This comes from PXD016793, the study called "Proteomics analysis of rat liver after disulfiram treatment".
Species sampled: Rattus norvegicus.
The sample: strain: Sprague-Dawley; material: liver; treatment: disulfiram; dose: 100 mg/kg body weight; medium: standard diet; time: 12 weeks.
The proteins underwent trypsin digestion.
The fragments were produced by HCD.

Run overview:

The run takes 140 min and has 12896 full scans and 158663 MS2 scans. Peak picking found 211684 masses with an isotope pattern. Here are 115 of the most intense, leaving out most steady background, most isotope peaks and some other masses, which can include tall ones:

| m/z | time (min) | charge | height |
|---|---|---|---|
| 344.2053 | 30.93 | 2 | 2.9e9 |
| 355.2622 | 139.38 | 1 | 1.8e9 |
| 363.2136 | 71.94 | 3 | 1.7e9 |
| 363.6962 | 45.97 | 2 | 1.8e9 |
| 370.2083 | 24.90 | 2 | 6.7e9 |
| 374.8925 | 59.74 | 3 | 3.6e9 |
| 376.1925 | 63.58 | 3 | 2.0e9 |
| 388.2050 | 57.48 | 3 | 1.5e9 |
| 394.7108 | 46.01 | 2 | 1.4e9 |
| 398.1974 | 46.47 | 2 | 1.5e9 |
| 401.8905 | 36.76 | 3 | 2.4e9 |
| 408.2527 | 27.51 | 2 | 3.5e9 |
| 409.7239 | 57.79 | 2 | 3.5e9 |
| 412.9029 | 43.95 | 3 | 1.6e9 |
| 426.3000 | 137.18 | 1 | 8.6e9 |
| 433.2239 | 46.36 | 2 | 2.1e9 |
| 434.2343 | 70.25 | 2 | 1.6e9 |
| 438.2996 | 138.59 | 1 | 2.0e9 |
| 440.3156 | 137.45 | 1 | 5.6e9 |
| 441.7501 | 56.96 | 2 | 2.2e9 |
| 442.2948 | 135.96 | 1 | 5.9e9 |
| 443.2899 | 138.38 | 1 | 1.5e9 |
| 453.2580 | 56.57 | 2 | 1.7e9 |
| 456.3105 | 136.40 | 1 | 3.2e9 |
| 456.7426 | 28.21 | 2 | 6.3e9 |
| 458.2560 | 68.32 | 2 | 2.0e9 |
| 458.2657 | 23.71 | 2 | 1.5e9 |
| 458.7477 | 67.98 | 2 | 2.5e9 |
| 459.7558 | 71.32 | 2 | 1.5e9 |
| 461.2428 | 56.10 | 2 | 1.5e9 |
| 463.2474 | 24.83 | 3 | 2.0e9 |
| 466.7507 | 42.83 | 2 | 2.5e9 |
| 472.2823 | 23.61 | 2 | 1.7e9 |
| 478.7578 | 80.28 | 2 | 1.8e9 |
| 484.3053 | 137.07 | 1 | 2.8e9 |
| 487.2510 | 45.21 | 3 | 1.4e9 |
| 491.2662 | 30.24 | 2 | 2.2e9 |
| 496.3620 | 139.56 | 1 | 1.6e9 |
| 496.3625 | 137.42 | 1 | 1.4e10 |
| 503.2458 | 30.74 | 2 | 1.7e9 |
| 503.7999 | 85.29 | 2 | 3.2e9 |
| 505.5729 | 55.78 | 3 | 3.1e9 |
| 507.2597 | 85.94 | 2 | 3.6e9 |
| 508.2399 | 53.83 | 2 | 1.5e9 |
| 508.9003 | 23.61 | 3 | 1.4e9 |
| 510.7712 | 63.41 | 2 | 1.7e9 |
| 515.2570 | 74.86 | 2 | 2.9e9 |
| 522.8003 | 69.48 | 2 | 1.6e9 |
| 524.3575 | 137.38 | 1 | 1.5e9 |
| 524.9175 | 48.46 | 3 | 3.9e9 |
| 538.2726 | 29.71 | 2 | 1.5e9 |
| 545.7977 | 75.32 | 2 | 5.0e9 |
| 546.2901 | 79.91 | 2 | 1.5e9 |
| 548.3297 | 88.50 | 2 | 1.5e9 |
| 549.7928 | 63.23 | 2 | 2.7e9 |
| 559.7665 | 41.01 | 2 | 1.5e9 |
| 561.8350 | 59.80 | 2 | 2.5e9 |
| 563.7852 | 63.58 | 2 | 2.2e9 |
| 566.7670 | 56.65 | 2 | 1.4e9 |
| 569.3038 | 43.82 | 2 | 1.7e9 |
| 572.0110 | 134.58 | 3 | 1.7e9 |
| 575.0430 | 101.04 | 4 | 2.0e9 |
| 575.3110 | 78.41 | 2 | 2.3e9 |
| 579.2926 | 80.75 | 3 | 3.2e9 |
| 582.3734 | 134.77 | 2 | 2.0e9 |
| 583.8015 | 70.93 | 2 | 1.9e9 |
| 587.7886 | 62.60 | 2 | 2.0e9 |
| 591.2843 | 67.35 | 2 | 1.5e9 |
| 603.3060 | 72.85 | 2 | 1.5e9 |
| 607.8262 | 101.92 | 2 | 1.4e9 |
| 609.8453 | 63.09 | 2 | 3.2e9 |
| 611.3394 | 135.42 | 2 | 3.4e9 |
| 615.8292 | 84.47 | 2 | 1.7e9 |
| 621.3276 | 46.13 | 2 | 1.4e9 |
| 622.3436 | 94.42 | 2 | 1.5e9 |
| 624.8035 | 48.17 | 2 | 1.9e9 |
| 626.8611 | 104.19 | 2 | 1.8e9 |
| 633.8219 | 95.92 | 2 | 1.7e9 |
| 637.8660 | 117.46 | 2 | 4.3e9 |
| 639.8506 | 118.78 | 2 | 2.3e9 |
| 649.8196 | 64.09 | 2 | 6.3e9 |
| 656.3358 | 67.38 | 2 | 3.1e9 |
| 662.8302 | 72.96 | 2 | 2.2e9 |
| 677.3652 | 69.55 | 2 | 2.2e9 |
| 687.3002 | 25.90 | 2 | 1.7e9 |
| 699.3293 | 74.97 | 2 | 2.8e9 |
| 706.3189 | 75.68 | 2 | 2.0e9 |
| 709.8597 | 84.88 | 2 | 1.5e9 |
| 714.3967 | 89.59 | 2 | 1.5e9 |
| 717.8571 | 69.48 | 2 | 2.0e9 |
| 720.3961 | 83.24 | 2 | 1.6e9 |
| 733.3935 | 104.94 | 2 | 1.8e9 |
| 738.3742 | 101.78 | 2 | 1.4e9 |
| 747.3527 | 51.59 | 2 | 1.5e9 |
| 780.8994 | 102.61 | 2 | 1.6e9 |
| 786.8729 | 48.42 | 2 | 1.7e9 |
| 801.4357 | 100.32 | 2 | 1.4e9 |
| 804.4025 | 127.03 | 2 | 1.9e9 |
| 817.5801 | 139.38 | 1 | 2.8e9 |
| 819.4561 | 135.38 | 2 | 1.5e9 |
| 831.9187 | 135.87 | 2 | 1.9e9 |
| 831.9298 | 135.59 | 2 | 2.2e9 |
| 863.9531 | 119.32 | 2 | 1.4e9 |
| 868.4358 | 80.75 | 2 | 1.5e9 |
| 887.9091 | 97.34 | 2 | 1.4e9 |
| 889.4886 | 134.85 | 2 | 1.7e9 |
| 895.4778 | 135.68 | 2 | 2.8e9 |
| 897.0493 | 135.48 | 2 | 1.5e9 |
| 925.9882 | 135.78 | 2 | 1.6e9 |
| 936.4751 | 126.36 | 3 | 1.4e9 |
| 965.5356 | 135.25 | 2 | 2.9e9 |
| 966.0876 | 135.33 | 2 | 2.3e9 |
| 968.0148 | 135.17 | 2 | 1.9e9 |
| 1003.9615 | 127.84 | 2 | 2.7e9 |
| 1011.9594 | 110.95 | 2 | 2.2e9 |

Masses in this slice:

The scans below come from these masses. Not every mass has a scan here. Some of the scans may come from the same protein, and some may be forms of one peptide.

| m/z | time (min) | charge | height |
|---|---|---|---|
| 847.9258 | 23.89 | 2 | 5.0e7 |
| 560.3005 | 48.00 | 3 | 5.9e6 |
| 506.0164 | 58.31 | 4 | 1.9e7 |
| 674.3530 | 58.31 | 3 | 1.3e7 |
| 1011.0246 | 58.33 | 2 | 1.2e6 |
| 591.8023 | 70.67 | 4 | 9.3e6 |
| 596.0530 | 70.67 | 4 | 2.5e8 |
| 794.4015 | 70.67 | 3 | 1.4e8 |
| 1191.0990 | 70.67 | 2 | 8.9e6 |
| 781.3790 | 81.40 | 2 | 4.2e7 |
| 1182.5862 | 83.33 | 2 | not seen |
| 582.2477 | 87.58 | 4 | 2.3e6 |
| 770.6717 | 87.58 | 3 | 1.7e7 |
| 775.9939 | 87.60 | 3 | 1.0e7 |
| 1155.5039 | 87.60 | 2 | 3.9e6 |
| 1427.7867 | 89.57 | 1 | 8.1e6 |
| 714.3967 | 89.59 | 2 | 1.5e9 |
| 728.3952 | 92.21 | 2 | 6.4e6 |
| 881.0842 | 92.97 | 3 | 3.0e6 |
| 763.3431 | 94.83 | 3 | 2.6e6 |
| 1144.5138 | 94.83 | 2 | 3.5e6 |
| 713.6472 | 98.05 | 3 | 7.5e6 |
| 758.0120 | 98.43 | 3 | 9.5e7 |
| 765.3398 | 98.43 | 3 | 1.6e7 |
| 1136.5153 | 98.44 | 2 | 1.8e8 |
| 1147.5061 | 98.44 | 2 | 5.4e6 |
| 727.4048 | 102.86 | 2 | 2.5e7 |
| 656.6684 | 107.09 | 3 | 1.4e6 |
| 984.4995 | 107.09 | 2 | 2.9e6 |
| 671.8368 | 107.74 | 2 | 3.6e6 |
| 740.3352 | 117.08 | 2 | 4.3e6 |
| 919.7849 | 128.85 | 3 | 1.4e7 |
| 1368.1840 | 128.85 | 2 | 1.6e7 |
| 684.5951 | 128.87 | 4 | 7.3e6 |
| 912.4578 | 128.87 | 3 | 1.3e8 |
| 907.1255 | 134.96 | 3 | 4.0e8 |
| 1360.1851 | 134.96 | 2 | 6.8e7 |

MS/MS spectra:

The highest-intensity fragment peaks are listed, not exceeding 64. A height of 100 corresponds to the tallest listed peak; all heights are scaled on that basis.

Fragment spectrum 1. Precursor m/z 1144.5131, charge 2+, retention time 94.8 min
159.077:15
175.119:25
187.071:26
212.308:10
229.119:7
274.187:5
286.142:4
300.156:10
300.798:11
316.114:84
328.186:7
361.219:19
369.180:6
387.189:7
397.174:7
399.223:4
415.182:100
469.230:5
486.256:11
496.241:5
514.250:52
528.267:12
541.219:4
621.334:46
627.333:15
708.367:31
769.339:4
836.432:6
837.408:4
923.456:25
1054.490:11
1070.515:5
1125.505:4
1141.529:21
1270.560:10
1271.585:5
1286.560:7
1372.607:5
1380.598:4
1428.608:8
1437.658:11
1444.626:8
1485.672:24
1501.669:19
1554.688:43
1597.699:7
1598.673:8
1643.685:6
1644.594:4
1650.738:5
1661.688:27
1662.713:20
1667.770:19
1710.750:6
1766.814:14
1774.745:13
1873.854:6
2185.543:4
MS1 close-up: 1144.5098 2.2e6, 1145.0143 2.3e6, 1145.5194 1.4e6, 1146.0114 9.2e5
Peptide: DAEVVLC[Carbamidomethyl]GGTESM[Oxidation]SQSPYSVR
Probability correct: 0.99
Explained peaks: 159.077 -> a2+ | 175.119 -> y1+ | 187.071 -> b2+ | 229.119 -> internal EV | 274.187 -> y2+ | 300.156 -> internal AEV | 316.114 -> b3+ | 328.186 -> internal EVV | 361.219 -> y3+ | 387.189 -> a4+ | 397.174 -> b4-H2O+ | 399.223 -> internal AEVV | 415.182 -> b4+ | 486.256 -> a5+ | 496.241 -> b5-H2O+ | 514.250 -> b5+ | 621.334 -> y5+ | 627.333 -> b6+ | 708.367 -> y6+ | 836.432 -> y7+ | 923.456 -> y8+ | 1286.560 -> y11+ | 1437.658 -> y14-CH4SO+ | 1444.626 -> y13+ | 1501.669 -> y14+ | 1597.699 -> y15-CH4SO+ | 1643.685 -> y15-H2O+ | 1661.688 -> y15+ | 1873.854 -> y17+

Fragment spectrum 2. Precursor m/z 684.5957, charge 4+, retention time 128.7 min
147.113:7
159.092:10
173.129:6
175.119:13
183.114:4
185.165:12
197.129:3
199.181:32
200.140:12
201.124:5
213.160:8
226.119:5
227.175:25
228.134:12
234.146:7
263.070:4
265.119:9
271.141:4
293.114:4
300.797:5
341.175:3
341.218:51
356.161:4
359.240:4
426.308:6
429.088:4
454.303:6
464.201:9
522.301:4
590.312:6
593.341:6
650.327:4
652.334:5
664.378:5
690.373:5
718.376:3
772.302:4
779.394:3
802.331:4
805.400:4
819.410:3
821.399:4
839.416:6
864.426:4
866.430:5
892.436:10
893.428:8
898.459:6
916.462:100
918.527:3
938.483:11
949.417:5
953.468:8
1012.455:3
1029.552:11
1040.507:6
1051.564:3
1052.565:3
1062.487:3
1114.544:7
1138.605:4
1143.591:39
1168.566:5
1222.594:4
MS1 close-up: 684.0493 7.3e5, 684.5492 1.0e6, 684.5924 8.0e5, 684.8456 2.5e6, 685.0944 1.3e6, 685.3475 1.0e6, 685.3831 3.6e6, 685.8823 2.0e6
Peptide: VPPETIDSVIVGNVM[Oxidation]QSSSDAAYLAR
Probability correct: 0.90
Explained peaks: 175.119 -> y1+ | 197.129 -> b2+ | 359.240 -> y3+ | 522.301 -> y4+ | 593.341 -> y5+ | 664.378 -> y6+ | 779.394 -> y7+ | 821.399 -> b8-H2O+ | 839.416 -> b8+ | 866.430 -> y8+ | 938.483 -> b9+ | 953.468 -> y9+ | 1040.507 -> y10+ | 1051.564 -> b10+ | 1052.565 -> b10+ isotope | 1168.566 -> y11+
Another precursor seems to contribute: ILNLPELIDDSK [z=2] - 147.113 -> y1+ | 227.175 -> b2+ | 234.146 -> y2+ | 341.218 -> b3+ | 454.303 -> b4+ | 464.201 -> y4+ | 819.410 -> y7+ | 916.462 -> y8+ | 1029.552 -> y9+ | 1143.591 -> y10+

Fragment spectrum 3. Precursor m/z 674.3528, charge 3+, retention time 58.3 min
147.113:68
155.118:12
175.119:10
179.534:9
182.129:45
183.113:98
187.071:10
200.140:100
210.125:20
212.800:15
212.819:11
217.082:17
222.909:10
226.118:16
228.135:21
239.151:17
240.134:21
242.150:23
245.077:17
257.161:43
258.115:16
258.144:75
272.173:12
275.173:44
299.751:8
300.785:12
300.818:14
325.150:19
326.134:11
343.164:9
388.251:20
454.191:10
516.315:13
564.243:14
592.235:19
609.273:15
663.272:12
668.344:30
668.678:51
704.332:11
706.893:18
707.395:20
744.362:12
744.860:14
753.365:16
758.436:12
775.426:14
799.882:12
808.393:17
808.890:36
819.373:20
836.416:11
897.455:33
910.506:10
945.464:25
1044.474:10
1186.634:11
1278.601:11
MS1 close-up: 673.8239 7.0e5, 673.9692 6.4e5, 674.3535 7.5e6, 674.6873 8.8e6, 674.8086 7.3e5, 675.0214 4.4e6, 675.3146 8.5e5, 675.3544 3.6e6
Peptide: QVDEHARPQTTLEQLQK
Probability correct: 0.99
Explained peaks: 147.113 -> y1+ | 200.140 -> a2+ | 210.125 -> b2-H2O+ | 217.082 -> internal DE-CO | 226.118 -> internal PQ | 228.135 -> b2+ | 242.150 -> internal QL | 245.077 -> internal DE | 257.161 -> y2-H2O+ | 258.144 -> y2-NH3+ | 275.173 -> y2+ | 325.150 -> b3-H2O+ | 326.134 -> b3-NH3+ | 343.164 -> b3+ | 388.251 -> y3+ | 454.191 -> b4-H2O+ | 516.315 -> y4+ | 592.235 -> b5-NH3+ | 609.273 -> b5+ | 663.272 -> b6-NH3+ | 668.344 -> p-H2O+++ | 668.678 -> p-NH3+++ | 706.893 -> y12++ | 707.395 -> y12++ isotope | 744.362 -> b13-H2O++ | 744.860 -> b13-NH3++ | 753.365 -> b13++ | 758.436 -> y6+ | 775.426 -> y13++ | 808.393 -> b14-H2O++ | 808.890 -> b14-NH3++ | 819.373 -> b7-NH3+ | 836.416 -> b7+ | 897.455 -> y15++ | 1044.474 -> b9-NH3+

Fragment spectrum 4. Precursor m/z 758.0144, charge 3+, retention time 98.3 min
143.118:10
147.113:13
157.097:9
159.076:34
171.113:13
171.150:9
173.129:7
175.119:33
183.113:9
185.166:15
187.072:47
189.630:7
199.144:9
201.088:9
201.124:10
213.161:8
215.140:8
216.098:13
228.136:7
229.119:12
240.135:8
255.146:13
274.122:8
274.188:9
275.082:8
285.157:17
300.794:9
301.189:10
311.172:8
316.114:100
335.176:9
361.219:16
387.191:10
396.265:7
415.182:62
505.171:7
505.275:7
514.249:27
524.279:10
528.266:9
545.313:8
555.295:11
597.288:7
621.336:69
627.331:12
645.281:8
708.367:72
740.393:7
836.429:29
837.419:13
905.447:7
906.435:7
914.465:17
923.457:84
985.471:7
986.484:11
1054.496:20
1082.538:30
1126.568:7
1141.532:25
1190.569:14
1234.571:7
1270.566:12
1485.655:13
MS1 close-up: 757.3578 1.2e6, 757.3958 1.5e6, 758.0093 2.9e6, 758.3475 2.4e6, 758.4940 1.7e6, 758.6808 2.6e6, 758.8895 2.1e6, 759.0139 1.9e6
Against scan 1, this peptide measures about 15.99 Da lighter. Recurring here: that scan's b6+, y1+, y2+, y3+, y5+, y6+, y7+ and y8+. Moved by the same mass: that scan's y11+ to 1270.566, y14+ to 1485.655.
Peptide: DAEVVLC[Carbamidomethyl]GGTESMSQSPYSVR
Probability correct: 0.99
Explained peaks: 159.076 -> a2+ | 171.150 -> internal VV-CO | 175.119 -> y1+ | 185.166 -> internal VL-CO | 187.072 -> b2+ | 199.144 -> internal VV | 201.088 -> internal AE | 201.124 -> internal EV-CO | 213.161 -> internal VL | 216.098 -> internal SQ | 229.119 -> internal EV | 274.122 -> internal LC[Carbamidomethyl] | 274.188 -> y2+ | 275.082 -> internal C[Carbamidomethyl]GG | 311.172 -> y5++ | 316.114 -> b3+ | 361.219 -> y3+ | 415.182 -> b4+ | 514.249 -> b5+ | 524.279 -> y4+ | 621.336 -> y5+ | 627.331 -> b6+ | 708.367 -> y6+ | 836.429 -> y7+ | 905.447 -> y8-H2O+ | 906.435 -> y8-NH3+ | 923.457 -> y8+ | 1054.496 -> y9+ | 1141.532 -> y10+ | 1270.566 -> y11+ | 1485.655 -> y14+

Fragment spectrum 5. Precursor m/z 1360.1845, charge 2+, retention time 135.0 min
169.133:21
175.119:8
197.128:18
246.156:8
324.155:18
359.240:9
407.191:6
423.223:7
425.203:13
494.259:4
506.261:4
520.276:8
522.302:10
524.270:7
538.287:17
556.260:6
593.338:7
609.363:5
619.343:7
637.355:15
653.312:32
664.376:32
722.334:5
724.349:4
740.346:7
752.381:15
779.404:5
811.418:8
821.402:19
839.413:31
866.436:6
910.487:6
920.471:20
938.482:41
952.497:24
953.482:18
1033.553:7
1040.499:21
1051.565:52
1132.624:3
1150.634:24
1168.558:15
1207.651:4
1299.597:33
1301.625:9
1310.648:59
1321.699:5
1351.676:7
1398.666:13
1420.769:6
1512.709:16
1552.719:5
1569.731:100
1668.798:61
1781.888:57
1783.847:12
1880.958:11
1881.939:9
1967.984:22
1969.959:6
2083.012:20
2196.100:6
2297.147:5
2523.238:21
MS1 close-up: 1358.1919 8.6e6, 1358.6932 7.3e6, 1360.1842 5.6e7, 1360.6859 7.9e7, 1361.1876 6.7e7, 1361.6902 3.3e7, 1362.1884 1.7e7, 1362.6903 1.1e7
Against scan 2, this peptide measures about 16.00 Da lighter. The peaks in common include that scan's y3+, y4+, y5+, y6+, y7+, y8+, y10+ and y11+.
Peptide: VPPETIDSVIVGNVMQSSSDAAYLAR
Probability correct: 0.99
Explained peaks: 169.133 -> a2+ | 175.119 -> y1+ | 197.128 -> b2+ | 246.156 -> y2+ | 324.155 -> internal PPE | 359.240 -> y3+ | 423.223 -> b4+ | 425.203 -> internal PPET | 506.261 -> b5-H2O+ | 522.302 -> y4+ | 524.270 -> b5+ | 538.287 -> internal PPETI | 556.260 -> internal PETID | 593.338 -> y5+ | 609.363 -> a6+ | 619.343 -> b6-H2O+ | 637.355 -> b6+ | 653.312 -> internal PPETID | 664.376 -> y6+ | 752.381 -> b7+ | 779.404 -> y7+ | 811.418 -> a8+ | 821.402 -> b8-H2O+ | 839.413 -> b8+ | 866.436 -> y8+ | 910.487 -> a9+ | 920.471 -> b9-H2O+ | 938.482 -> b9+ | 1033.553 -> b10-H2O+ | 1040.499 -> y10+ | 1051.565 -> b10+ | 1132.624 -> b11-H2O+ | 1150.634 -> b11+ | 1168.558 -> y11+ | 1207.651 -> b12+ | 1299.597 -> y12+ | 1310.648 -> y25++ | 1321.699 -> b13+ | 1351.676 -> p-NH3++ | 1398.666 -> y13+ | 1420.769 -> b14+ | 1512.709 -> y14+ | 1569.731 -> y15+ | 1668.798 -> y16+ | 1781.888 -> y17+ | 1880.958 -> y18+ | 1967.984 -> y19+ | 2083.012 -> y20+ | 2196.100 -> y21+ | 2297.147 -> y22+ | 2523.238 -> y24+

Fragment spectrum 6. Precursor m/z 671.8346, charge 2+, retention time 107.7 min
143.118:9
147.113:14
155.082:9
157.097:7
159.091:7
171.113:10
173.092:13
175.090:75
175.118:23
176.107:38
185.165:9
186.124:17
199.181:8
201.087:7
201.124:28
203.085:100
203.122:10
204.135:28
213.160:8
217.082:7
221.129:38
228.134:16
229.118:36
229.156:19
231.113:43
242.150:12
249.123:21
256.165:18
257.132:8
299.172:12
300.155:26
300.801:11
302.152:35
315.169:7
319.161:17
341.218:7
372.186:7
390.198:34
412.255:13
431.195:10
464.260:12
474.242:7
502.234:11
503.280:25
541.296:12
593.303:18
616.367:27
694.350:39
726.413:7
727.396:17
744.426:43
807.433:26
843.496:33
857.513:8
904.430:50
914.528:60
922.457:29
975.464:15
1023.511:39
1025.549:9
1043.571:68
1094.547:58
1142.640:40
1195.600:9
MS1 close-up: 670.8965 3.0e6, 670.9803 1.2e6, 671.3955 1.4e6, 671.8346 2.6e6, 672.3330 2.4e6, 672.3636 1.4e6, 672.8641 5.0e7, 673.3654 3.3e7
Peptide: FTATDLTEFAAR
Probability correct: 0.99
Explained peaks: 175.118 -> y1+ | 221.129 -> a2+ | 231.113 -> b2-H2O+ | 249.123 -> b2+ | 302.152 -> b3-H2O+ | 464.260 -> y4+ | 593.303 -> y5+ | 694.350 -> y6+ | 807.433 -> y7+ | 922.457 -> y8+ | 1023.511 -> y9+ | 1094.547 -> y10+ | 1195.600 -> y11+

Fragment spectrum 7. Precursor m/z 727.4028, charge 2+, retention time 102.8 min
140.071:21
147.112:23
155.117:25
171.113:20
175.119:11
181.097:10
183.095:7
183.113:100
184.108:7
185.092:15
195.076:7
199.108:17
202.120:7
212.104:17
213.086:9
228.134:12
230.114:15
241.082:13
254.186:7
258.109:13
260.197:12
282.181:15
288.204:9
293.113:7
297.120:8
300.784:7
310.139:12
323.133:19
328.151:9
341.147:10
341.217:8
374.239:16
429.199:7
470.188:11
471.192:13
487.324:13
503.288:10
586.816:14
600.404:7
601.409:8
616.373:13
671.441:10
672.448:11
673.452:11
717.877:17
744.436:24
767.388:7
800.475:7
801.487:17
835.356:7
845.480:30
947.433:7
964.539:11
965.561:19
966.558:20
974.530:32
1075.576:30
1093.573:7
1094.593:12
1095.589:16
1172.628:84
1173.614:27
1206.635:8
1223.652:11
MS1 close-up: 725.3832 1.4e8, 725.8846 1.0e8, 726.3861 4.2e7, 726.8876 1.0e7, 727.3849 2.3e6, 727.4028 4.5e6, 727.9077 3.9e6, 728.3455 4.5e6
Peptide: [Delta:H(2)C(2)]-VGVPTETGALTLNR
Probability correct: 0.85
Explained peaks: 155.117 -> a2+ | 175.119 -> y1+ | 183.113 -> b2+ | 212.104 -> internal TGA-H2O | 230.114 -> internal TGA | 254.186 -> a3+ | 282.181 -> b3+ | 310.139 -> internal PTE-H2O | 328.151 -> internal PTE | 429.199 -> internal PTET | 503.288 -> y4+ | 586.816 -> y11++ | 616.373 -> y5+ | 744.436 -> y7+ | 767.388 -> b8+ | 845.480 -> y8+ | 974.530 -> y9+ | 1075.576 -> y10+ | 1172.628 -> y11+

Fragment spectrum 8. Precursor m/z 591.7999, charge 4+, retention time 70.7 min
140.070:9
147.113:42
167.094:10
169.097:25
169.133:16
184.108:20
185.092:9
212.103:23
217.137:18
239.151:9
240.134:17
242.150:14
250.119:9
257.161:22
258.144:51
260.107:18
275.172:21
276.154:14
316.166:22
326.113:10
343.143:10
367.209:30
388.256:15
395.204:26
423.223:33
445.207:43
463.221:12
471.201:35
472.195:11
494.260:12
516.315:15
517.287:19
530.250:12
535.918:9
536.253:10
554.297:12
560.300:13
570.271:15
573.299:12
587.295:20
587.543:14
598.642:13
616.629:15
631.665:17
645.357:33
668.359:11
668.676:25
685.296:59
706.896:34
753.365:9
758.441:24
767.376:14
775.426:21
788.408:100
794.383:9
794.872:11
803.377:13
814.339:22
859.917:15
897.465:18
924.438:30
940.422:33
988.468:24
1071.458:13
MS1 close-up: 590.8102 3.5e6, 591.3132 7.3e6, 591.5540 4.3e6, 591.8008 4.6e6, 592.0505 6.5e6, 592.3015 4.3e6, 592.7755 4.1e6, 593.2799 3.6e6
Relative to scan 3, the neutral mass is about 343.13 Da heavier. The peaks in common include that scan's y1+, y2+, y3+, y4+, y6+, y12++, y13++ and y15++.
Peptide: [Gln->pyro-Glu]-QTMQVDEHARPQTTLEQLQK
Probability correct: 0.90
Explained peaks: 147.113 -> y1+ | 185.092 -> a2+ | 257.161 -> y2-H2O+ | 258.144 -> y2-NH3+ | 275.172 -> y2+ | 388.256 -> y3+ | 516.315 -> y4+ | 517.287 -> y13+++ | 536.253 -> b14+++ | 560.300 -> y14+++ | 587.295 -> p-H2O++++ | 587.543 -> p-NH3++++ | 598.642 -> y15+++ | 631.665 -> y16+++ | 645.357 -> y5+ | 706.896 -> y12++ | 758.441 -> y6+ | 775.426 -> y13++ | 897.465 -> y15++

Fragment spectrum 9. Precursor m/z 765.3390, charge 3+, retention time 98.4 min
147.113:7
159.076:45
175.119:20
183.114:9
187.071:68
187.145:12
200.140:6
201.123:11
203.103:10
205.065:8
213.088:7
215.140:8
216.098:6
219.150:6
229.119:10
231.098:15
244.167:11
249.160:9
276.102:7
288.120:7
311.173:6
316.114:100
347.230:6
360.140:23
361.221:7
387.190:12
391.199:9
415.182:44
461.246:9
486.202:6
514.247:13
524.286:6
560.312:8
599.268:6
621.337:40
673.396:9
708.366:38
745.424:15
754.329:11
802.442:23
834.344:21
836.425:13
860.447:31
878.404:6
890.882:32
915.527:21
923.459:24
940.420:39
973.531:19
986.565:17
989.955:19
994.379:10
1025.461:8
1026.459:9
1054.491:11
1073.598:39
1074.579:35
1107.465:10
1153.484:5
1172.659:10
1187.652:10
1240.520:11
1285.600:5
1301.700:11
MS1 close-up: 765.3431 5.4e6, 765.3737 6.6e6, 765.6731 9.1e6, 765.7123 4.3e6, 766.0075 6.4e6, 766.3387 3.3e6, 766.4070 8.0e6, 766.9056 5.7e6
Against scan 4, the neutral mass is about 21.97 Da heavier. Recurring here: that scan's y3+, y4+, y5+, y5++, y6+, y7+, y8+ and y9+.
Peptide: DAEVVLC[Carbamidomethyl]GGTESMSQSPYSVR with a sodium ion in place of a proton (+21.982 Da) (unlocalised)
Probability correct: 0.90
Explained peaks: 159.076 -> a2+ | 175.119 -> y1+ | 187.071 -> b2+ | 201.123 -> internal EV-CO | 216.098 -> internal SQ | 229.119 -> internal EV | 288.120 -> a3+ | 311.173 -> y5++ | 316.114 -> b3+ | 361.221 -> y3+ | 387.190 -> a4+ | 415.182 -> b4+ | 514.247 -> b5+ | 524.286 -> y4+ | 621.337 -> y5+ | 708.366 -> y6+ | 754.329 -> y14++ | 834.344 -> y15++ | 836.425 -> y7+ | 890.882 -> y16++ | 923.459 -> y8+ | 940.420 -> y17++ | 989.955 -> y18++ | 1054.491 -> y9+ | 1153.484 -> b11+ | 1240.520 -> b12+

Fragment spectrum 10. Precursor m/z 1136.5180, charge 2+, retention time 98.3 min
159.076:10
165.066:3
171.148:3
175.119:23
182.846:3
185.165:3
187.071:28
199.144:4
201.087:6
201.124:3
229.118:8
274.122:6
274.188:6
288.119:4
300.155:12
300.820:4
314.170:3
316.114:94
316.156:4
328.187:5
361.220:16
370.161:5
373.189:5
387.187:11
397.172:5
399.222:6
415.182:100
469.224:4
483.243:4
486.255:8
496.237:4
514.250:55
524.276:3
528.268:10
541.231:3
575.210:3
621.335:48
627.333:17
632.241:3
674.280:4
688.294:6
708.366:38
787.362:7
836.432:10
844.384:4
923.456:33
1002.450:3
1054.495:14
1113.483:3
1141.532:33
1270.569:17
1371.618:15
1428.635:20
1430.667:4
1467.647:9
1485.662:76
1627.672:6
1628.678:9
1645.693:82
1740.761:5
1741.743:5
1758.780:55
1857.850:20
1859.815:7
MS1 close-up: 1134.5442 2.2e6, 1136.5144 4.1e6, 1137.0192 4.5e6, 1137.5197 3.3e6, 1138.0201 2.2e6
Same neutral mass as scan 4, in a different charge state and at about the same time. Recurring here: scan 4's y5+, y6+, y7+, y8+, y9+, y10+, y11+ and y14+.
Peptide: DAEVVLC[Carbamidomethyl]GGTESMSQSPYSVR
Probability correct: 0.99
Explained peaks: 159.076 -> a2+ | 171.148 -> internal VV-CO | 175.119 -> y1+ | 187.071 -> b2+ | 199.144 -> internal VV | 201.087 -> internal AE | 201.124 -> internal EV-CO | 229.118 -> internal EV | 274.122 -> internal LC[Carbamidomethyl] | 274.188 -> y2+ | 288.119 -> a3+ | 300.155 -> internal AEV | 316.114 -> b3+ | 328.187 -> internal EVV | 361.220 -> y3+ | 373.189 -> internal VLC[Carbamidomethyl] | 387.187 -> a4+ | 397.172 -> b4-H2O+ | 399.222 -> internal AEVV | 415.182 -> b4+ | 486.255 -> a5+ | 496.237 -> b5-H2O+ | 514.250 -> b5+ | 524.276 -> y4+ | 621.335 -> y5+ | 627.333 -> b6+ | 708.366 -> y6+ | 787.362 -> b7+ | 836.432 -> y7+ | 844.384 -> b8+ | 923.456 -> y8+ | 1002.450 -> b10+ | 1054.495 -> y9+ | 1113.483 -> b11-H2O+ | 1141.532 -> y10+ | 1270.569 -> y11+ | 1371.618 -> y12+ | 1428.635 -> y13+ | 1467.647 -> y14-H2O+ | 1485.662 -> y14+ | 1627.672 -> y15-H2O+ | 1628.678 -> y15-NH3+ | 1645.693 -> y15+ | 1740.761 -> y16-H2O+ | 1741.743 -> y16-NH3+ | 1758.780 -> y16+ | 1857.850 -> y17+

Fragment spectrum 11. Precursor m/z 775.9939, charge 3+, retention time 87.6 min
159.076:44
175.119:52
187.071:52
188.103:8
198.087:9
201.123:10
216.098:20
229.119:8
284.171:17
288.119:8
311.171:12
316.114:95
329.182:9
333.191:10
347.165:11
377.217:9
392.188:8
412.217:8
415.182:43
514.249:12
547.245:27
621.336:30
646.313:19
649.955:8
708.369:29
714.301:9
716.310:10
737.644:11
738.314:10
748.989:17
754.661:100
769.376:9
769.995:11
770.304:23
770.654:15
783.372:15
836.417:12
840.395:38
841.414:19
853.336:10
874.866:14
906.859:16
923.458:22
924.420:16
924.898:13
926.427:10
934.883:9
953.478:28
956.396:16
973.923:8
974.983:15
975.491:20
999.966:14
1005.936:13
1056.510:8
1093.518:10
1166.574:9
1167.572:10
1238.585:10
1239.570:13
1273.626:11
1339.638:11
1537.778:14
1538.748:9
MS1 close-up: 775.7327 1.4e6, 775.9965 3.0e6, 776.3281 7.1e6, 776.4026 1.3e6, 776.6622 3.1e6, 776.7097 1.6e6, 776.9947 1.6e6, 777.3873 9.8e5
Relative to scan 1, this peptide measures about 37.95 Da heavier. The peaks in common include that scan's b2+, b3+, b4+, b5+, y1+, y5+, y6+ and y8+.
Peptide: DAEVVLC[Carbamidomethyl]GGTESM[Oxidation]SQSPYSVR and a calcium ion in place of two protons (+37.947 Da), position not fixed by the fragments
Probability correct: 0.90
Explained peaks: 159.076 -> a2+ | 175.119 -> y1+ | 187.071 -> b2+ | 188.103 -> internal SQ-CO | 198.087 -> internal SQ-H2O | 201.123 -> internal EV-CO | 216.098 -> internal SQ | 229.119 -> internal EV | 288.119 -> a3+ | 311.171 -> y5++ | 316.114 -> b3+ | 415.182 -> b4+ | 514.249 -> b5+ | 621.336 -> y5+ | 708.369 -> y6+ | 754.661 -> p-CH4SO+++ | 769.995 -> p-H2O+++ | 770.304 -> y14++ | 874.866 -> y16-CH4SO++ | 906.859 -> y16++ | 923.458 -> y8+ | 956.396 -> y17++ | 1005.936 -> y18++

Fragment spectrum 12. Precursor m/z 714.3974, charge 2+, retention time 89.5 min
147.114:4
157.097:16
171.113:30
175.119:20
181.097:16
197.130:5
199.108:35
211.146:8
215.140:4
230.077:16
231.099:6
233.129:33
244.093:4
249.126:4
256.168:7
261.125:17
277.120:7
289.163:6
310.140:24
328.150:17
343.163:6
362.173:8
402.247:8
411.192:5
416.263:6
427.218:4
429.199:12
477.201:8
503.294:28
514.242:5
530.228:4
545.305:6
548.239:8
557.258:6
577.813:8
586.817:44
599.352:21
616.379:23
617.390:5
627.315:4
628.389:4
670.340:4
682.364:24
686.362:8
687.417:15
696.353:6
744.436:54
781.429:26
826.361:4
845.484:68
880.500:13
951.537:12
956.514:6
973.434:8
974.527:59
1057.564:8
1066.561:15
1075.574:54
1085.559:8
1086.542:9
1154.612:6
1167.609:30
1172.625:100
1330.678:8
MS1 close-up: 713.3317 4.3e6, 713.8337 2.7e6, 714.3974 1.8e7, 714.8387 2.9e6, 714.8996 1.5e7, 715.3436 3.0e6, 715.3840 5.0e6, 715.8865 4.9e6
Relative to scan 7, the neutral mass is about 26.01 Da lighter. Shared peaks include that scan's y4+, y5+, y7+, y8+, y9+, y10+, y11+ and y11++. Moved by the same mass: that scan's b2+ to 157.097, b3+ to 256.168.
Peptide: VGVPTETGALTLNR
Probability correct: 0.99
Explained peaks: 157.097 -> b2+ | 171.113 -> internal PT-CO | 175.119 -> y1+ | 181.097 -> internal PT-H2O | 197.130 -> internal VP | 199.108 -> internal PT | 215.140 -> internal LT | 231.099 -> internal TE | 256.168 -> b3+ | 289.163 -> y2+ | 310.140 -> internal PTE-H2O | 328.150 -> internal PTE | 402.247 -> y3+ | 427.218 -> internal VPTE | 429.199 -> internal PTET | 503.294 -> y4+ | 557.258 -> internal PTETGA | 577.813 -> y11-H2O++ | 586.817 -> y11++ | 599.352 -> y5-NH3+ | 616.379 -> y5+ | 687.417 -> y6+ | 744.436 -> y7+ | 845.484 -> y8+ | 956.514 -> y9-H2O+ | 974.527 -> y9+ | 1057.564 -> y10-H2O+ | 1075.574 -> y10+ | 1154.612 -> y11-H2O+ | 1172.625 -> y11+

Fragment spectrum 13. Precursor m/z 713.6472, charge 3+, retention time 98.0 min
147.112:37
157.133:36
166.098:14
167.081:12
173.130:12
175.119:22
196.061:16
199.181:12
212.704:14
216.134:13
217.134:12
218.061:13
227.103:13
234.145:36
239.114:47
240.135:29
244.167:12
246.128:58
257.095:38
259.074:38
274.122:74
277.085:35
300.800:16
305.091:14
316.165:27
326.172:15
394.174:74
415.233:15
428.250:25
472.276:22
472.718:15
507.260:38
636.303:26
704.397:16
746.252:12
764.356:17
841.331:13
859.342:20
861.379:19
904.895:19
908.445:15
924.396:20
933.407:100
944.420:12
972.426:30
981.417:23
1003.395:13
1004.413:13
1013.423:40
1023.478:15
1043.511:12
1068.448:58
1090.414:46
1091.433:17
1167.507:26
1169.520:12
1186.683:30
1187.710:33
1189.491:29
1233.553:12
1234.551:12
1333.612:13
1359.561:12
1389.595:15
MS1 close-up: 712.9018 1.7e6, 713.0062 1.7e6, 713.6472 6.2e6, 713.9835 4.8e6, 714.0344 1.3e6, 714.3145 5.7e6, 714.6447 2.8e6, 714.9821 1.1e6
Peptide: no reliable match

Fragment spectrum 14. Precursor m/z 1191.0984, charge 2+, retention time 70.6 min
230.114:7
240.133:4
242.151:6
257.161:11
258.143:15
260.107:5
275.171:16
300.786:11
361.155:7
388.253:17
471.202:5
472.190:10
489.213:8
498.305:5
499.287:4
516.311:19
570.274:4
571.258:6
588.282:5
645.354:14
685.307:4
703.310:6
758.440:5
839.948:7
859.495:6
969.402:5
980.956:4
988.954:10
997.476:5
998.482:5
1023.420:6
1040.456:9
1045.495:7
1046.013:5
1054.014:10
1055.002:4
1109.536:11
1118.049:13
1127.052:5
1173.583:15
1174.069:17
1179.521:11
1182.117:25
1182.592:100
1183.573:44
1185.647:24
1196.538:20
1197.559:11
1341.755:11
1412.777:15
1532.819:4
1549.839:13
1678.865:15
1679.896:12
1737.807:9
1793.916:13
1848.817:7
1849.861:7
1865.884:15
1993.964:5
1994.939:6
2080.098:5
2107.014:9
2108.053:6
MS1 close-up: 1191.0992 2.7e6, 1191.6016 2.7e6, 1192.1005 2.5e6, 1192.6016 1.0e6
Relative to scan 8, this peptide measures about 17.01 Da heavier. Shared peaks include that scan's y2+, y3+, y4+, y5+ and y6+.
Peptide: QTMQVDEHARPQTTLEQLQK
Probability correct: 0.99
Explained peaks: 230.114 -> b2+ | 242.151 -> internal QL | 257.161 -> y2-H2O+ | 258.143 -> y2-NH3+ | 260.107 -> internal MQ | 275.171 -> y2+ | 361.155 -> b3+ | 388.253 -> y3+ | 471.202 -> b4-H2O+ | 472.190 -> b4-NH3+ | 489.213 -> b4+ | 498.305 -> y4-H2O+ | 499.287 -> y4-NH3+ | 516.311 -> y4+ | 570.274 -> b5-H2O+ | 571.258 -> b5-NH3+ | 588.282 -> b5+ | 645.354 -> y5+ | 685.307 -> b6-H2O+ | 703.310 -> b6+ | 758.440 -> y6+ | 839.948 -> y14++ | 859.495 -> y7+ | 969.402 -> b8+ | 988.954 -> b17-NH3++ | 997.476 -> b17++ | 1023.420 -> b9-NH3+ | 1040.456 -> b9+ | 1045.495 -> b18-NH3++ | 1054.014 -> b18++ | 1109.536 -> b19-NH3++ | 1118.049 -> b19++ | 1127.052 -> y19++ | 1179.521 -> b10-NH3+ | 1182.592 -> p-NH3++ | 1185.647 -> y10+ | 1196.538 -> b10+ | 1341.755 -> y11+ | 1412.777 -> y12+ | 1532.819 -> y13-NH3+ | 1549.839 -> y13+ | 1678.865 -> y14+ | 1793.916 -> y15+ | 1865.884 -> b16+ | 1993.964 -> b17+ | 2107.014 -> b18+

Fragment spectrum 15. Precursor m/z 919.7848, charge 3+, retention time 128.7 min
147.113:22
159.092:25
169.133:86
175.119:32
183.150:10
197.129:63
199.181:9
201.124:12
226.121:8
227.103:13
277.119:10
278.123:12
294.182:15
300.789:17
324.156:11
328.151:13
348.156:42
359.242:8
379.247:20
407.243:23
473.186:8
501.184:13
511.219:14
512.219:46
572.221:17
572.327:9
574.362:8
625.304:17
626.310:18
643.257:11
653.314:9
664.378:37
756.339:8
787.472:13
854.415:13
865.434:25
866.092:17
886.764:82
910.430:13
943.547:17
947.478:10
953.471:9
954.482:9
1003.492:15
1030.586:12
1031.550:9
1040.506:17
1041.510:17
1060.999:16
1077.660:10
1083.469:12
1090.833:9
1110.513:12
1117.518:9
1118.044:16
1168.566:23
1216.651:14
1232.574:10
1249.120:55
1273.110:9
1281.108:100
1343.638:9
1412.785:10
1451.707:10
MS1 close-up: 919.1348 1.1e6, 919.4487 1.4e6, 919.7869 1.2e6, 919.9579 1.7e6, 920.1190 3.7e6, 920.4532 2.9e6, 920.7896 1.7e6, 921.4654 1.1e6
Peptide: no peptide assigned

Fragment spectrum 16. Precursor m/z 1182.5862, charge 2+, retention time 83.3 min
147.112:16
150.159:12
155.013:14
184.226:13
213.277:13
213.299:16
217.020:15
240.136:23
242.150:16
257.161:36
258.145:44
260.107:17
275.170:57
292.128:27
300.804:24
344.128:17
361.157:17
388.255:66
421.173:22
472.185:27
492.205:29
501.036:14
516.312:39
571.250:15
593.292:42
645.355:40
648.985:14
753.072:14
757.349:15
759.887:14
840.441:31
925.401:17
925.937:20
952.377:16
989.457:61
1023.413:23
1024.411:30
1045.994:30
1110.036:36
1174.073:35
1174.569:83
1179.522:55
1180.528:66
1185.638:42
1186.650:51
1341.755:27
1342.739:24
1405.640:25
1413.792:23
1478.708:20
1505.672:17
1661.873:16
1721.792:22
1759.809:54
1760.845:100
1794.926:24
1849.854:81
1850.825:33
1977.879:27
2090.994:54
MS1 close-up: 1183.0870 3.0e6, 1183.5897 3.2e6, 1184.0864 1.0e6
Same neutral mass as scan 8, in a different charge state, but 13 min later. Recurring here: that scan's y1+, y2+, y3+, y4+ and y5+.
Peptide: [Gln->pyro-Glu]-QTMQVDEHARPQTTLEQLQK
Probability correct: 0.99
Explained peaks: 147.112 -> y1+ | 257.161 -> y2-H2O+ | 258.145 -> y2-NH3+ | 275.170 -> y2+ | 344.128 -> b3+ | 388.255 -> y3+ | 472.185 -> b4+ | 516.312 -> y4+ | 571.250 -> b5+ | 645.355 -> y5+ | 952.377 -> b8+ | 1023.413 -> b9+ | 1174.073 -> p-NH3++ | 1174.569 -> p-NH3++ isotope | 1179.522 -> b10+ | 1180.528 -> b10+ isotope | 1185.638 -> y10+ | 1186.650 -> y10+ isotope | 1341.755 -> y11+ | 1505.672 -> b13+ | 1661.873 -> y14-NH3+

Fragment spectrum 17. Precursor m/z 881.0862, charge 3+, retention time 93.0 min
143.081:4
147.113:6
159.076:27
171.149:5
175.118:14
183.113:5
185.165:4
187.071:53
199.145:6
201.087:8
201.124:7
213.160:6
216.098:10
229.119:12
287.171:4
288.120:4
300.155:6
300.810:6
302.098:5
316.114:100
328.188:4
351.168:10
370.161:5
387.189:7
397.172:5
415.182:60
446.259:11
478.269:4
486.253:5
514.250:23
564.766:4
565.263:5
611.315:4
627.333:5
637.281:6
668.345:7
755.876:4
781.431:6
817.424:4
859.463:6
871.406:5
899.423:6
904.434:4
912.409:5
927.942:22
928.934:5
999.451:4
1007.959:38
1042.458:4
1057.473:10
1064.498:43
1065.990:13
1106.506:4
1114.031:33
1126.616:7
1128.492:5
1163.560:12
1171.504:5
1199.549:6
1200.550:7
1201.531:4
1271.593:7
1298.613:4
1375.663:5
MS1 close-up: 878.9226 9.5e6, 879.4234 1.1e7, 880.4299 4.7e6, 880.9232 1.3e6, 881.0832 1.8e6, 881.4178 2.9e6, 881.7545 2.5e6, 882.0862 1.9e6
Relative to scan 10, this peptide measures about 369.22 Da heavier. Shared peaks include that scan's b2+, b3+, b4+, b5+, b6+ and y1+.
Peptide: DAEVVLC[Carbamidomethyl]GGTESMSQSPYSVRNVR
Probability correct: 0.90
Explained peaks: 159.076 -> a2+ | 171.149 -> internal VV-CO | 175.118 -> y1+ | 185.165 -> internal VL-CO | 187.071 -> b2+ | 199.145 -> internal VV | 201.087 -> internal AE | 201.124 -> internal EV-CO | 213.160 -> internal VL | 216.098 -> internal SQ | 229.119 -> internal EV | 288.120 -> a3+ | 300.155 -> internal AEV | 316.114 -> b3+ | 328.188 -> internal EVV | 387.189 -> a4+ | 397.172 -> b4-H2O+ | 415.182 -> b4+ | 486.253 -> a5+ | 514.250 -> b5+ | 627.333 -> b6+ | 755.876 -> y13++ | 899.423 -> y16++ | 927.942 -> y17++ | 999.451 -> y18-NH3++ | 1007.959 -> y18++ | 1064.498 -> y19++ | 1114.031 -> y20++ | 1163.560 -> y21++

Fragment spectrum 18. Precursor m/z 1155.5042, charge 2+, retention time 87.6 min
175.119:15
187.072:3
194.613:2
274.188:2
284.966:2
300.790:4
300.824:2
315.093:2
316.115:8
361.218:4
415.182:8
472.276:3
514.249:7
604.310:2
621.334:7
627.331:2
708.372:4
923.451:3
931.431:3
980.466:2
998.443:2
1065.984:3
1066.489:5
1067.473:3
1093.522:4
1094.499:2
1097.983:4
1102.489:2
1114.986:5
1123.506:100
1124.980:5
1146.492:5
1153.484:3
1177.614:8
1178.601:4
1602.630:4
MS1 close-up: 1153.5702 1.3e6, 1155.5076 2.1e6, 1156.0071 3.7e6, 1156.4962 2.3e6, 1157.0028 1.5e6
Compared with scan 9, the neutral mass is about 16.00 Da heavier. Recurring here: that scan's b4+, b5+, b11+, y1+, y3+, y5+, y6+ and y8+.
Peptide: DAEVVLC[Carbamidomethyl]GGTESM[Oxidation]SQSPYSVR and a sodium ion in place of a proton (+21.982 Da), position not fixed by the fragments
Probability correct: 0.90
Explained peaks: 175.119 -> y1+ | 187.072 -> b2+ | 274.188 -> y2+ | 316.115 -> b3+ | 361.218 -> y3+ | 415.182 -> b4+ | 514.249 -> b5+ | 604.310 -> y5-NH3+ | 621.334 -> y5+ | 627.331 -> b6+ | 708.372 -> y6+ | 923.451 -> y8+ | 1065.984 -> y20-CH4SO++ | 1066.489 -> y20-CH4SO++ isotope | 1093.522 -> y10-CH4SO+ | 1097.983 -> y20++ | 1123.506 -> p-CH4SO++ | 1146.492 -> p-H2O++ | 1153.484 -> b11+ | 1602.630 -> b15+

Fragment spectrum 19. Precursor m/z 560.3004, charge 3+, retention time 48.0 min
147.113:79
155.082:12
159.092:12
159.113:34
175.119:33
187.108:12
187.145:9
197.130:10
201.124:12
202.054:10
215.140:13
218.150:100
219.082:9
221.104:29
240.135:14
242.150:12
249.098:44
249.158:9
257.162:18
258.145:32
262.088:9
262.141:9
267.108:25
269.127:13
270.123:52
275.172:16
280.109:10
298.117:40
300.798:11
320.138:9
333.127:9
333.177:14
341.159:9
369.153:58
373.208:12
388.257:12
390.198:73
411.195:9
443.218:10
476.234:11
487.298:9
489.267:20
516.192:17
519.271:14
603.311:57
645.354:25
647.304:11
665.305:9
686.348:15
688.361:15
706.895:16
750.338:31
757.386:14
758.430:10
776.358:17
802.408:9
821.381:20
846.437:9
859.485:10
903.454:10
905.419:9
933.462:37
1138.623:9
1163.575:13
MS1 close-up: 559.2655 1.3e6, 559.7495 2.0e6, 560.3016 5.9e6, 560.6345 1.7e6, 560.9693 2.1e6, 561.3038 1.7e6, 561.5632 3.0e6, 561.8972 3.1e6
Compared with scan 3, the neutral mass is about 342.16 Da lighter. Shared peaks include that scan's y1+, y2+, y3+, y6+ and y12++. Moved by the same mass: that scan's b5+ to 267.108 (b2+ here).
Peptide: EHARPQTTLEQLQK
Probability correct: 0.99
Explained peaks: 147.113 -> y1+ | 249.098 -> b2-H2O+ | 257.162 -> y2-H2O+ | 258.145 -> y2-NH3+ | 267.108 -> b2+ | 275.172 -> y2+ | 320.138 -> b3-H2O+ | 388.257 -> y3+ | 476.234 -> b4-H2O+ | 645.354 -> y5+ | 706.895 -> y12++ | 758.430 -> y6+ | 859.485 -> y7+ | 1163.575 -> b10+

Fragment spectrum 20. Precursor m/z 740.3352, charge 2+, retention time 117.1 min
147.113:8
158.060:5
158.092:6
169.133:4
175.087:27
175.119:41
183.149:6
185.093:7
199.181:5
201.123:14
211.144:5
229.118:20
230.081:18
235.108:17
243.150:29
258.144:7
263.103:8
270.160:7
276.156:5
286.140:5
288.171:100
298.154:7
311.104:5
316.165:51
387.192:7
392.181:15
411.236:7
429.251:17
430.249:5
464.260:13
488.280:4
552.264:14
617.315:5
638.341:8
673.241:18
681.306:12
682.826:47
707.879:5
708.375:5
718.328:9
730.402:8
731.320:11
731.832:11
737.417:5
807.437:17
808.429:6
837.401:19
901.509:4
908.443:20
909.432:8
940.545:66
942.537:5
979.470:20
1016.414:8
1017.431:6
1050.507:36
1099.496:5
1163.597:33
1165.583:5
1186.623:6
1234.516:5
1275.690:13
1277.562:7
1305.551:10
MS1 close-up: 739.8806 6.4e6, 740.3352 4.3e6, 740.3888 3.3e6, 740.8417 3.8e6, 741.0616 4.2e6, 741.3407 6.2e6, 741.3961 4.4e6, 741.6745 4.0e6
Compared with scan 6, this peptide measures about 137.00 Da heavier. The peaks in common include scan 6's y1+, y4+ and y7+.
Peptide: DFTATDLTEFAAR plus a sodium ion in place of a proton (+21.982 Da), site not determined
Probability correct: 0.90
Explained peaks: 158.092 -> y1-NH3+ | 175.119 -> y1+ | 235.108 -> a2+ | 263.103 -> b2+ | 464.260 -> y4+ | 673.241 -> b6+ | 682.826 -> y12++ | 731.320 -> p-H2O++ | 731.832 -> p-NH3++ | 807.437 -> y7+ | 1016.414 -> b9+ | 1099.496 -> y10-NH3+ | 1234.516 -> b11+ | 1277.562 -> a12+ | 1305.551 -> b12+

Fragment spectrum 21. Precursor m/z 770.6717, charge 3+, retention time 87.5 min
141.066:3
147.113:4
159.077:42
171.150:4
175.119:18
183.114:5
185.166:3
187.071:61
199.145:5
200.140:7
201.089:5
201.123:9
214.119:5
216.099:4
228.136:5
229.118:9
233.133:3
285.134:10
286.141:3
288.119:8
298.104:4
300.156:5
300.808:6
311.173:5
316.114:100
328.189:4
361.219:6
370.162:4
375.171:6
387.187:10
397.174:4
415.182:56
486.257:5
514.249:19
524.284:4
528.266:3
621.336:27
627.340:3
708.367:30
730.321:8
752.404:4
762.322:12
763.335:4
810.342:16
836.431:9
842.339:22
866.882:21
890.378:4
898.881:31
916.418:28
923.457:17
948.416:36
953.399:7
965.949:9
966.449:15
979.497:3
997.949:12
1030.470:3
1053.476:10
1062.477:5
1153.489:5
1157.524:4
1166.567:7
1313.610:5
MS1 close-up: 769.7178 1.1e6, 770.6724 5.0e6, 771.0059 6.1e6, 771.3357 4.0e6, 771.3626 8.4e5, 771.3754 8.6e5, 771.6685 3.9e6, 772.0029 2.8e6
The same neutral mass as scan 18, in a different charge state and at about the same time. Shared peaks include scan 18's b5+, b6+, b11+, y1+, y3+, y5+, y6+ and y8+.
Peptide: DAEVVLC[Carbamidomethyl]GGTESM[Oxidation]SQSPYSVR, carrying a sodium ion in place of a proton (+21.982 Da) at an undetermined site
Probability correct: 0.90
Explained peaks: 159.077 -> a2+ | 171.150 -> internal VV-CO | 175.119 -> y1+ | 187.071 -> b2+ | 199.145 -> internal VV | 201.089 -> internal AE | 201.123 -> internal EV-CO | 216.099 -> internal SQ | 229.118 -> internal EV | 288.119 -> a3+ | 298.104 -> b3-H2O+ | 300.156 -> internal AEV | 311.173 -> y5++ | 316.114 -> b3+ | 328.189 -> internal EVV | 361.219 -> y3+ | 387.187 -> a4+ | 397.174 -> b4-H2O+ | 415.182 -> b4+ | 486.257 -> a5+ | 514.249 -> b5+ | 524.284 -> y4+ | 621.336 -> y5+ | 627.340 -> b6+ | 708.367 -> y6+ | 730.321 -> y14-CH4SO++ | 762.322 -> y14++ | 810.342 -> y15-CH4SO++ | 836.431 -> y7+ | 842.339 -> y15++ | 866.882 -> y16-CH4SO++ | 898.881 -> y16++ | 916.418 -> y17-CH4SO++ | 923.457 -> y8+ | 948.416 -> y17++ | 965.949 -> y18-CH4SO++ | 966.449 -> y18-CH4SO++ isotope | 997.949 -> y18++ | 1030.470 -> y19-CH4SO++ | 1053.476 -> y9-NH3+ | 1062.477 -> y19++ | 1153.489 -> b11+ | 1157.524 -> y10+

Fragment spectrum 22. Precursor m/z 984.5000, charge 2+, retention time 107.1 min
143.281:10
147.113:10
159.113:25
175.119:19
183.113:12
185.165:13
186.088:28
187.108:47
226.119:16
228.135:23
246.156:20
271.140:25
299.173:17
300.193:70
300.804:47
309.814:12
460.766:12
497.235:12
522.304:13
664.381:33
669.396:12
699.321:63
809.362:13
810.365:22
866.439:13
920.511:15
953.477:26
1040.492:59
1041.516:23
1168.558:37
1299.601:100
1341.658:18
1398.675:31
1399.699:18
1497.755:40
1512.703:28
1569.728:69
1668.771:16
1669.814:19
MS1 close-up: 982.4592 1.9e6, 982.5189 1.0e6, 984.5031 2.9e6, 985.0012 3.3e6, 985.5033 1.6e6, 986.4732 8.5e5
Against scan 5, this peptide measures about 751.37 Da lighter. Shared peaks include that scan's y6+, y8+, y10+, y11+, y12+, y13+, y14+ and y15+. Moved by the same mass: that scan's b9+ to 187.108 (b2+ here), b10+ to 300.193 (b3+ here), b14+ to 669.396 (b7+ here).
Peptide: SVIVGNVMQSSSDAAYLAR
Probability correct: 0.99
Explained peaks: 159.113 -> a2+ | 175.119 -> y1+ | 187.108 -> b2+ | 246.156 -> y2+ | 271.140 -> internal VGN | 300.193 -> b3+ | 522.304 -> y4+ | 664.381 -> y6+ | 669.396 -> b7+ | 866.439 -> y8+ | 953.477 -> y9+ | 1040.492 -> y10+ | 1168.558 -> y11+ | 1299.601 -> y12+ | 1398.675 -> y13+ | 1512.703 -> y14+ | 1569.728 -> y15+

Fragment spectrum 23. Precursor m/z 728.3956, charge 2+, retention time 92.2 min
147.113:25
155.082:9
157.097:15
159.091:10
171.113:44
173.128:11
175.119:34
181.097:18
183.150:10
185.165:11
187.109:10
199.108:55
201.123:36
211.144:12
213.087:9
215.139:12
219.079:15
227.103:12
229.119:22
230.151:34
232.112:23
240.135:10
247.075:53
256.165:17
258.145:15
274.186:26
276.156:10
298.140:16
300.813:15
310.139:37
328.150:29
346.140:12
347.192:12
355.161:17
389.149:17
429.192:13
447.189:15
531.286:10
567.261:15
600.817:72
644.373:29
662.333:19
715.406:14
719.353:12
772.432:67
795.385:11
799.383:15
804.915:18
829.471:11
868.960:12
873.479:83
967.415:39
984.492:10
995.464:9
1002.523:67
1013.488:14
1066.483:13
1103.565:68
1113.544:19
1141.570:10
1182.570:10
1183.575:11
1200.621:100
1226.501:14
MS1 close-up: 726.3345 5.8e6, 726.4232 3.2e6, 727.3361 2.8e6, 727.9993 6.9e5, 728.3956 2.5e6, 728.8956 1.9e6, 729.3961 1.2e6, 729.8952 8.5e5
Compared with scan 12, this peptide measures about 28.00 Da heavier. Recurring here: that scan's b2+, b3+ and y1+. Moved by the same mass: scan 12's y4+ to 531.286, y5+ to 644.373, y6+ to 715.406, y7+ to 772.432, y8+ to 873.479.
Peptide: VGVPTETGALT[Formyl]LNR
Probability correct: 0.85
Explained peaks: 157.097 -> b2+ | 175.119 -> y1+ | 256.165 -> b3+ | 310.139 -> internal PTE-H2O | 328.150 -> internal PTE | 531.286 -> y4+ | 600.817 -> y11++ | 644.373 -> y5+ | 715.406 -> y6+ | 772.432 -> y7+ | 873.479 -> y8+ | 1002.523 -> y9+ | 1103.565 -> y10+ | 1200.621 -> y11+

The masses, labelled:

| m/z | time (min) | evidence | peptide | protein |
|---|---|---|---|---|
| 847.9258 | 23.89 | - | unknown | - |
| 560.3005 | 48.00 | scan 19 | EHARPQTTLEQLQK | a variant or close relative of Acaa2 |
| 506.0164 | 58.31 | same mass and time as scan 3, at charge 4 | QVDEHARPQTTLEQLQK | a variant or close relative of Acaa2 |
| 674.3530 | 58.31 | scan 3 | QVDEHARPQTTLEQLQK | a variant or close relative of Acaa2 |
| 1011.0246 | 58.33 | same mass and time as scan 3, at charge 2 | QVDEHARPQTTLEQLQK | a variant or close relative of Acaa2 |
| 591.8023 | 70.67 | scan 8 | [Gln->pyro-Glu]-QTMQVDEHARPQTTLEQLQK | a variant or close relative of Acaa2 |
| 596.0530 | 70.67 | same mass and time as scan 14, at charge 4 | QTMQVDEHARPQTTLEQLQK | a variant or close relative of Acaa2 |
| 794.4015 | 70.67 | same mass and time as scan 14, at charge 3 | QTMQVDEHARPQTTLEQLQK | a variant or close relative of Acaa2 |
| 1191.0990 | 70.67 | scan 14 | QTMQVDEHARPQTTLEQLQK | a variant or close relative of Acaa2 |
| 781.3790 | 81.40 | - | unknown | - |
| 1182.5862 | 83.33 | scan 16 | [Gln->pyro-Glu]-QTMQVDEHARPQTTLEQLQK | a variant or close relative of Acaa2 |
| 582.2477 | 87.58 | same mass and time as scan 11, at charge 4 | DAEVVLC[Carbamidomethyl]GGTESM[Oxidation]SQSPYSVR, carrying a calcium ion in place of two protons (+37.947 Da) at an undetermined site | Acaa2 |
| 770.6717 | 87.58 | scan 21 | DAEVVLC[Carbamidomethyl]GGTESM[Oxidation]SQSPYSVR plus a sodium ion in place of a proton (+21.982 Da), site not determined | Acaa2 |
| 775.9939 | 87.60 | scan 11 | DAEVVLC[Carbamidomethyl]GGTESM[Oxidation]SQSPYSVR, carrying a calcium ion in place of two protons (+37.947 Da) at an undetermined site | Acaa2 |
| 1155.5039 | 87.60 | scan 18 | DAEVVLC[Carbamidomethyl]GGTESM[Oxidation]SQSPYSVR with a sodium ion in place of a proton (+21.982 Da); the site is not settled | Acaa2 |
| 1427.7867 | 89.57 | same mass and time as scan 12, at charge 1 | VGVPTETGALTLNR | Acaa2 |
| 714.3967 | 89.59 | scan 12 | VGVPTETGALTLNR | Acaa2 |
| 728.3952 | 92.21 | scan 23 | VGVPTETGALT[Formyl]LNR | Acaa2 |
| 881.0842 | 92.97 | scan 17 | DAEVVLC[Carbamidomethyl]GGTESMSQSPYSVRNVR | Acaa2 |
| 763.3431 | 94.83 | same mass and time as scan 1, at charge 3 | DAEVVLC[Carbamidomethyl]GGTESM[Oxidation]SQSPYSVR | Acaa2 |
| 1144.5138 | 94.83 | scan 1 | DAEVVLC[Carbamidomethyl]GGTESM[Oxidation]SQSPYSVR | Acaa2 |
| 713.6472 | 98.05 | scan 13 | unknown | - |
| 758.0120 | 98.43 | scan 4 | DAEVVLC[Carbamidomethyl]GGTESMSQSPYSVR | Acaa2 |
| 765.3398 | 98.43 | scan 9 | DAEVVLC[Carbamidomethyl]GGTESMSQSPYSVR and a sodium ion in place of a proton (+21.982 Da), position not fixed by the fragments | Acaa2 |
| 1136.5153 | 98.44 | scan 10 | DAEVVLC[Carbamidomethyl]GGTESMSQSPYSVR | Acaa2 |
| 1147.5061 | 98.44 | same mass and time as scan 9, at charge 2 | DAEVVLC[Carbamidomethyl]GGTESMSQSPYSVR with a sodium ion in place of a proton (+21.982 Da); the site is not settled | Acaa2 |
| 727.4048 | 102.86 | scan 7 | [Delta:H(2)C(2)]-VGVPTETGALTLNR | Acaa2 |
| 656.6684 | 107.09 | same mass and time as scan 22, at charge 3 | SVIVGNVMQSSSDAAYLAR | Acaa2 |
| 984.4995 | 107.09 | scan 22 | SVIVGNVMQSSSDAAYLAR | Acaa2 |
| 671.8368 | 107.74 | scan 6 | FTATDLTEFAAR | Acaa2 |
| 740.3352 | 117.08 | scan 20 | DFTATDLTEFAAR plus a sodium ion in place of a proton (+21.982 Da), site not determined | Acaa2 |
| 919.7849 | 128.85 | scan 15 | unknown | - |
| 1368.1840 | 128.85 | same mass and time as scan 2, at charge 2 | VPPETIDSVIVGNVM[Oxidation]QSSSDAAYLAR | Acaa2 |
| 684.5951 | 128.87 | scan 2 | VPPETIDSVIVGNVM[Oxidation]QSSSDAAYLAR | Acaa2 |
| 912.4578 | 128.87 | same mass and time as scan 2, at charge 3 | VPPETIDSVIVGNVM[Oxidation]QSSSDAAYLAR | Acaa2 |
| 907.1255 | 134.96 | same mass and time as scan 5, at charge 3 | VPPETIDSVIVGNVMQSSSDAAYLAR | Acaa2 |
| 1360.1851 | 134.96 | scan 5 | VPPETIDSVIVGNVMQSSSDAAYLAR | Acaa2 |

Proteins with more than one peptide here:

- Scans 1, 2, 3, 4, 5, 6, 7, 8, 9, 10, 11, 12, 14, 16, 17, 18, 19, 20, 21, 22 and 23: 10 peptides of 3-ketoacyl-CoA thiolase, mitochondrial (Acaa2, P13437) or of its close relatives.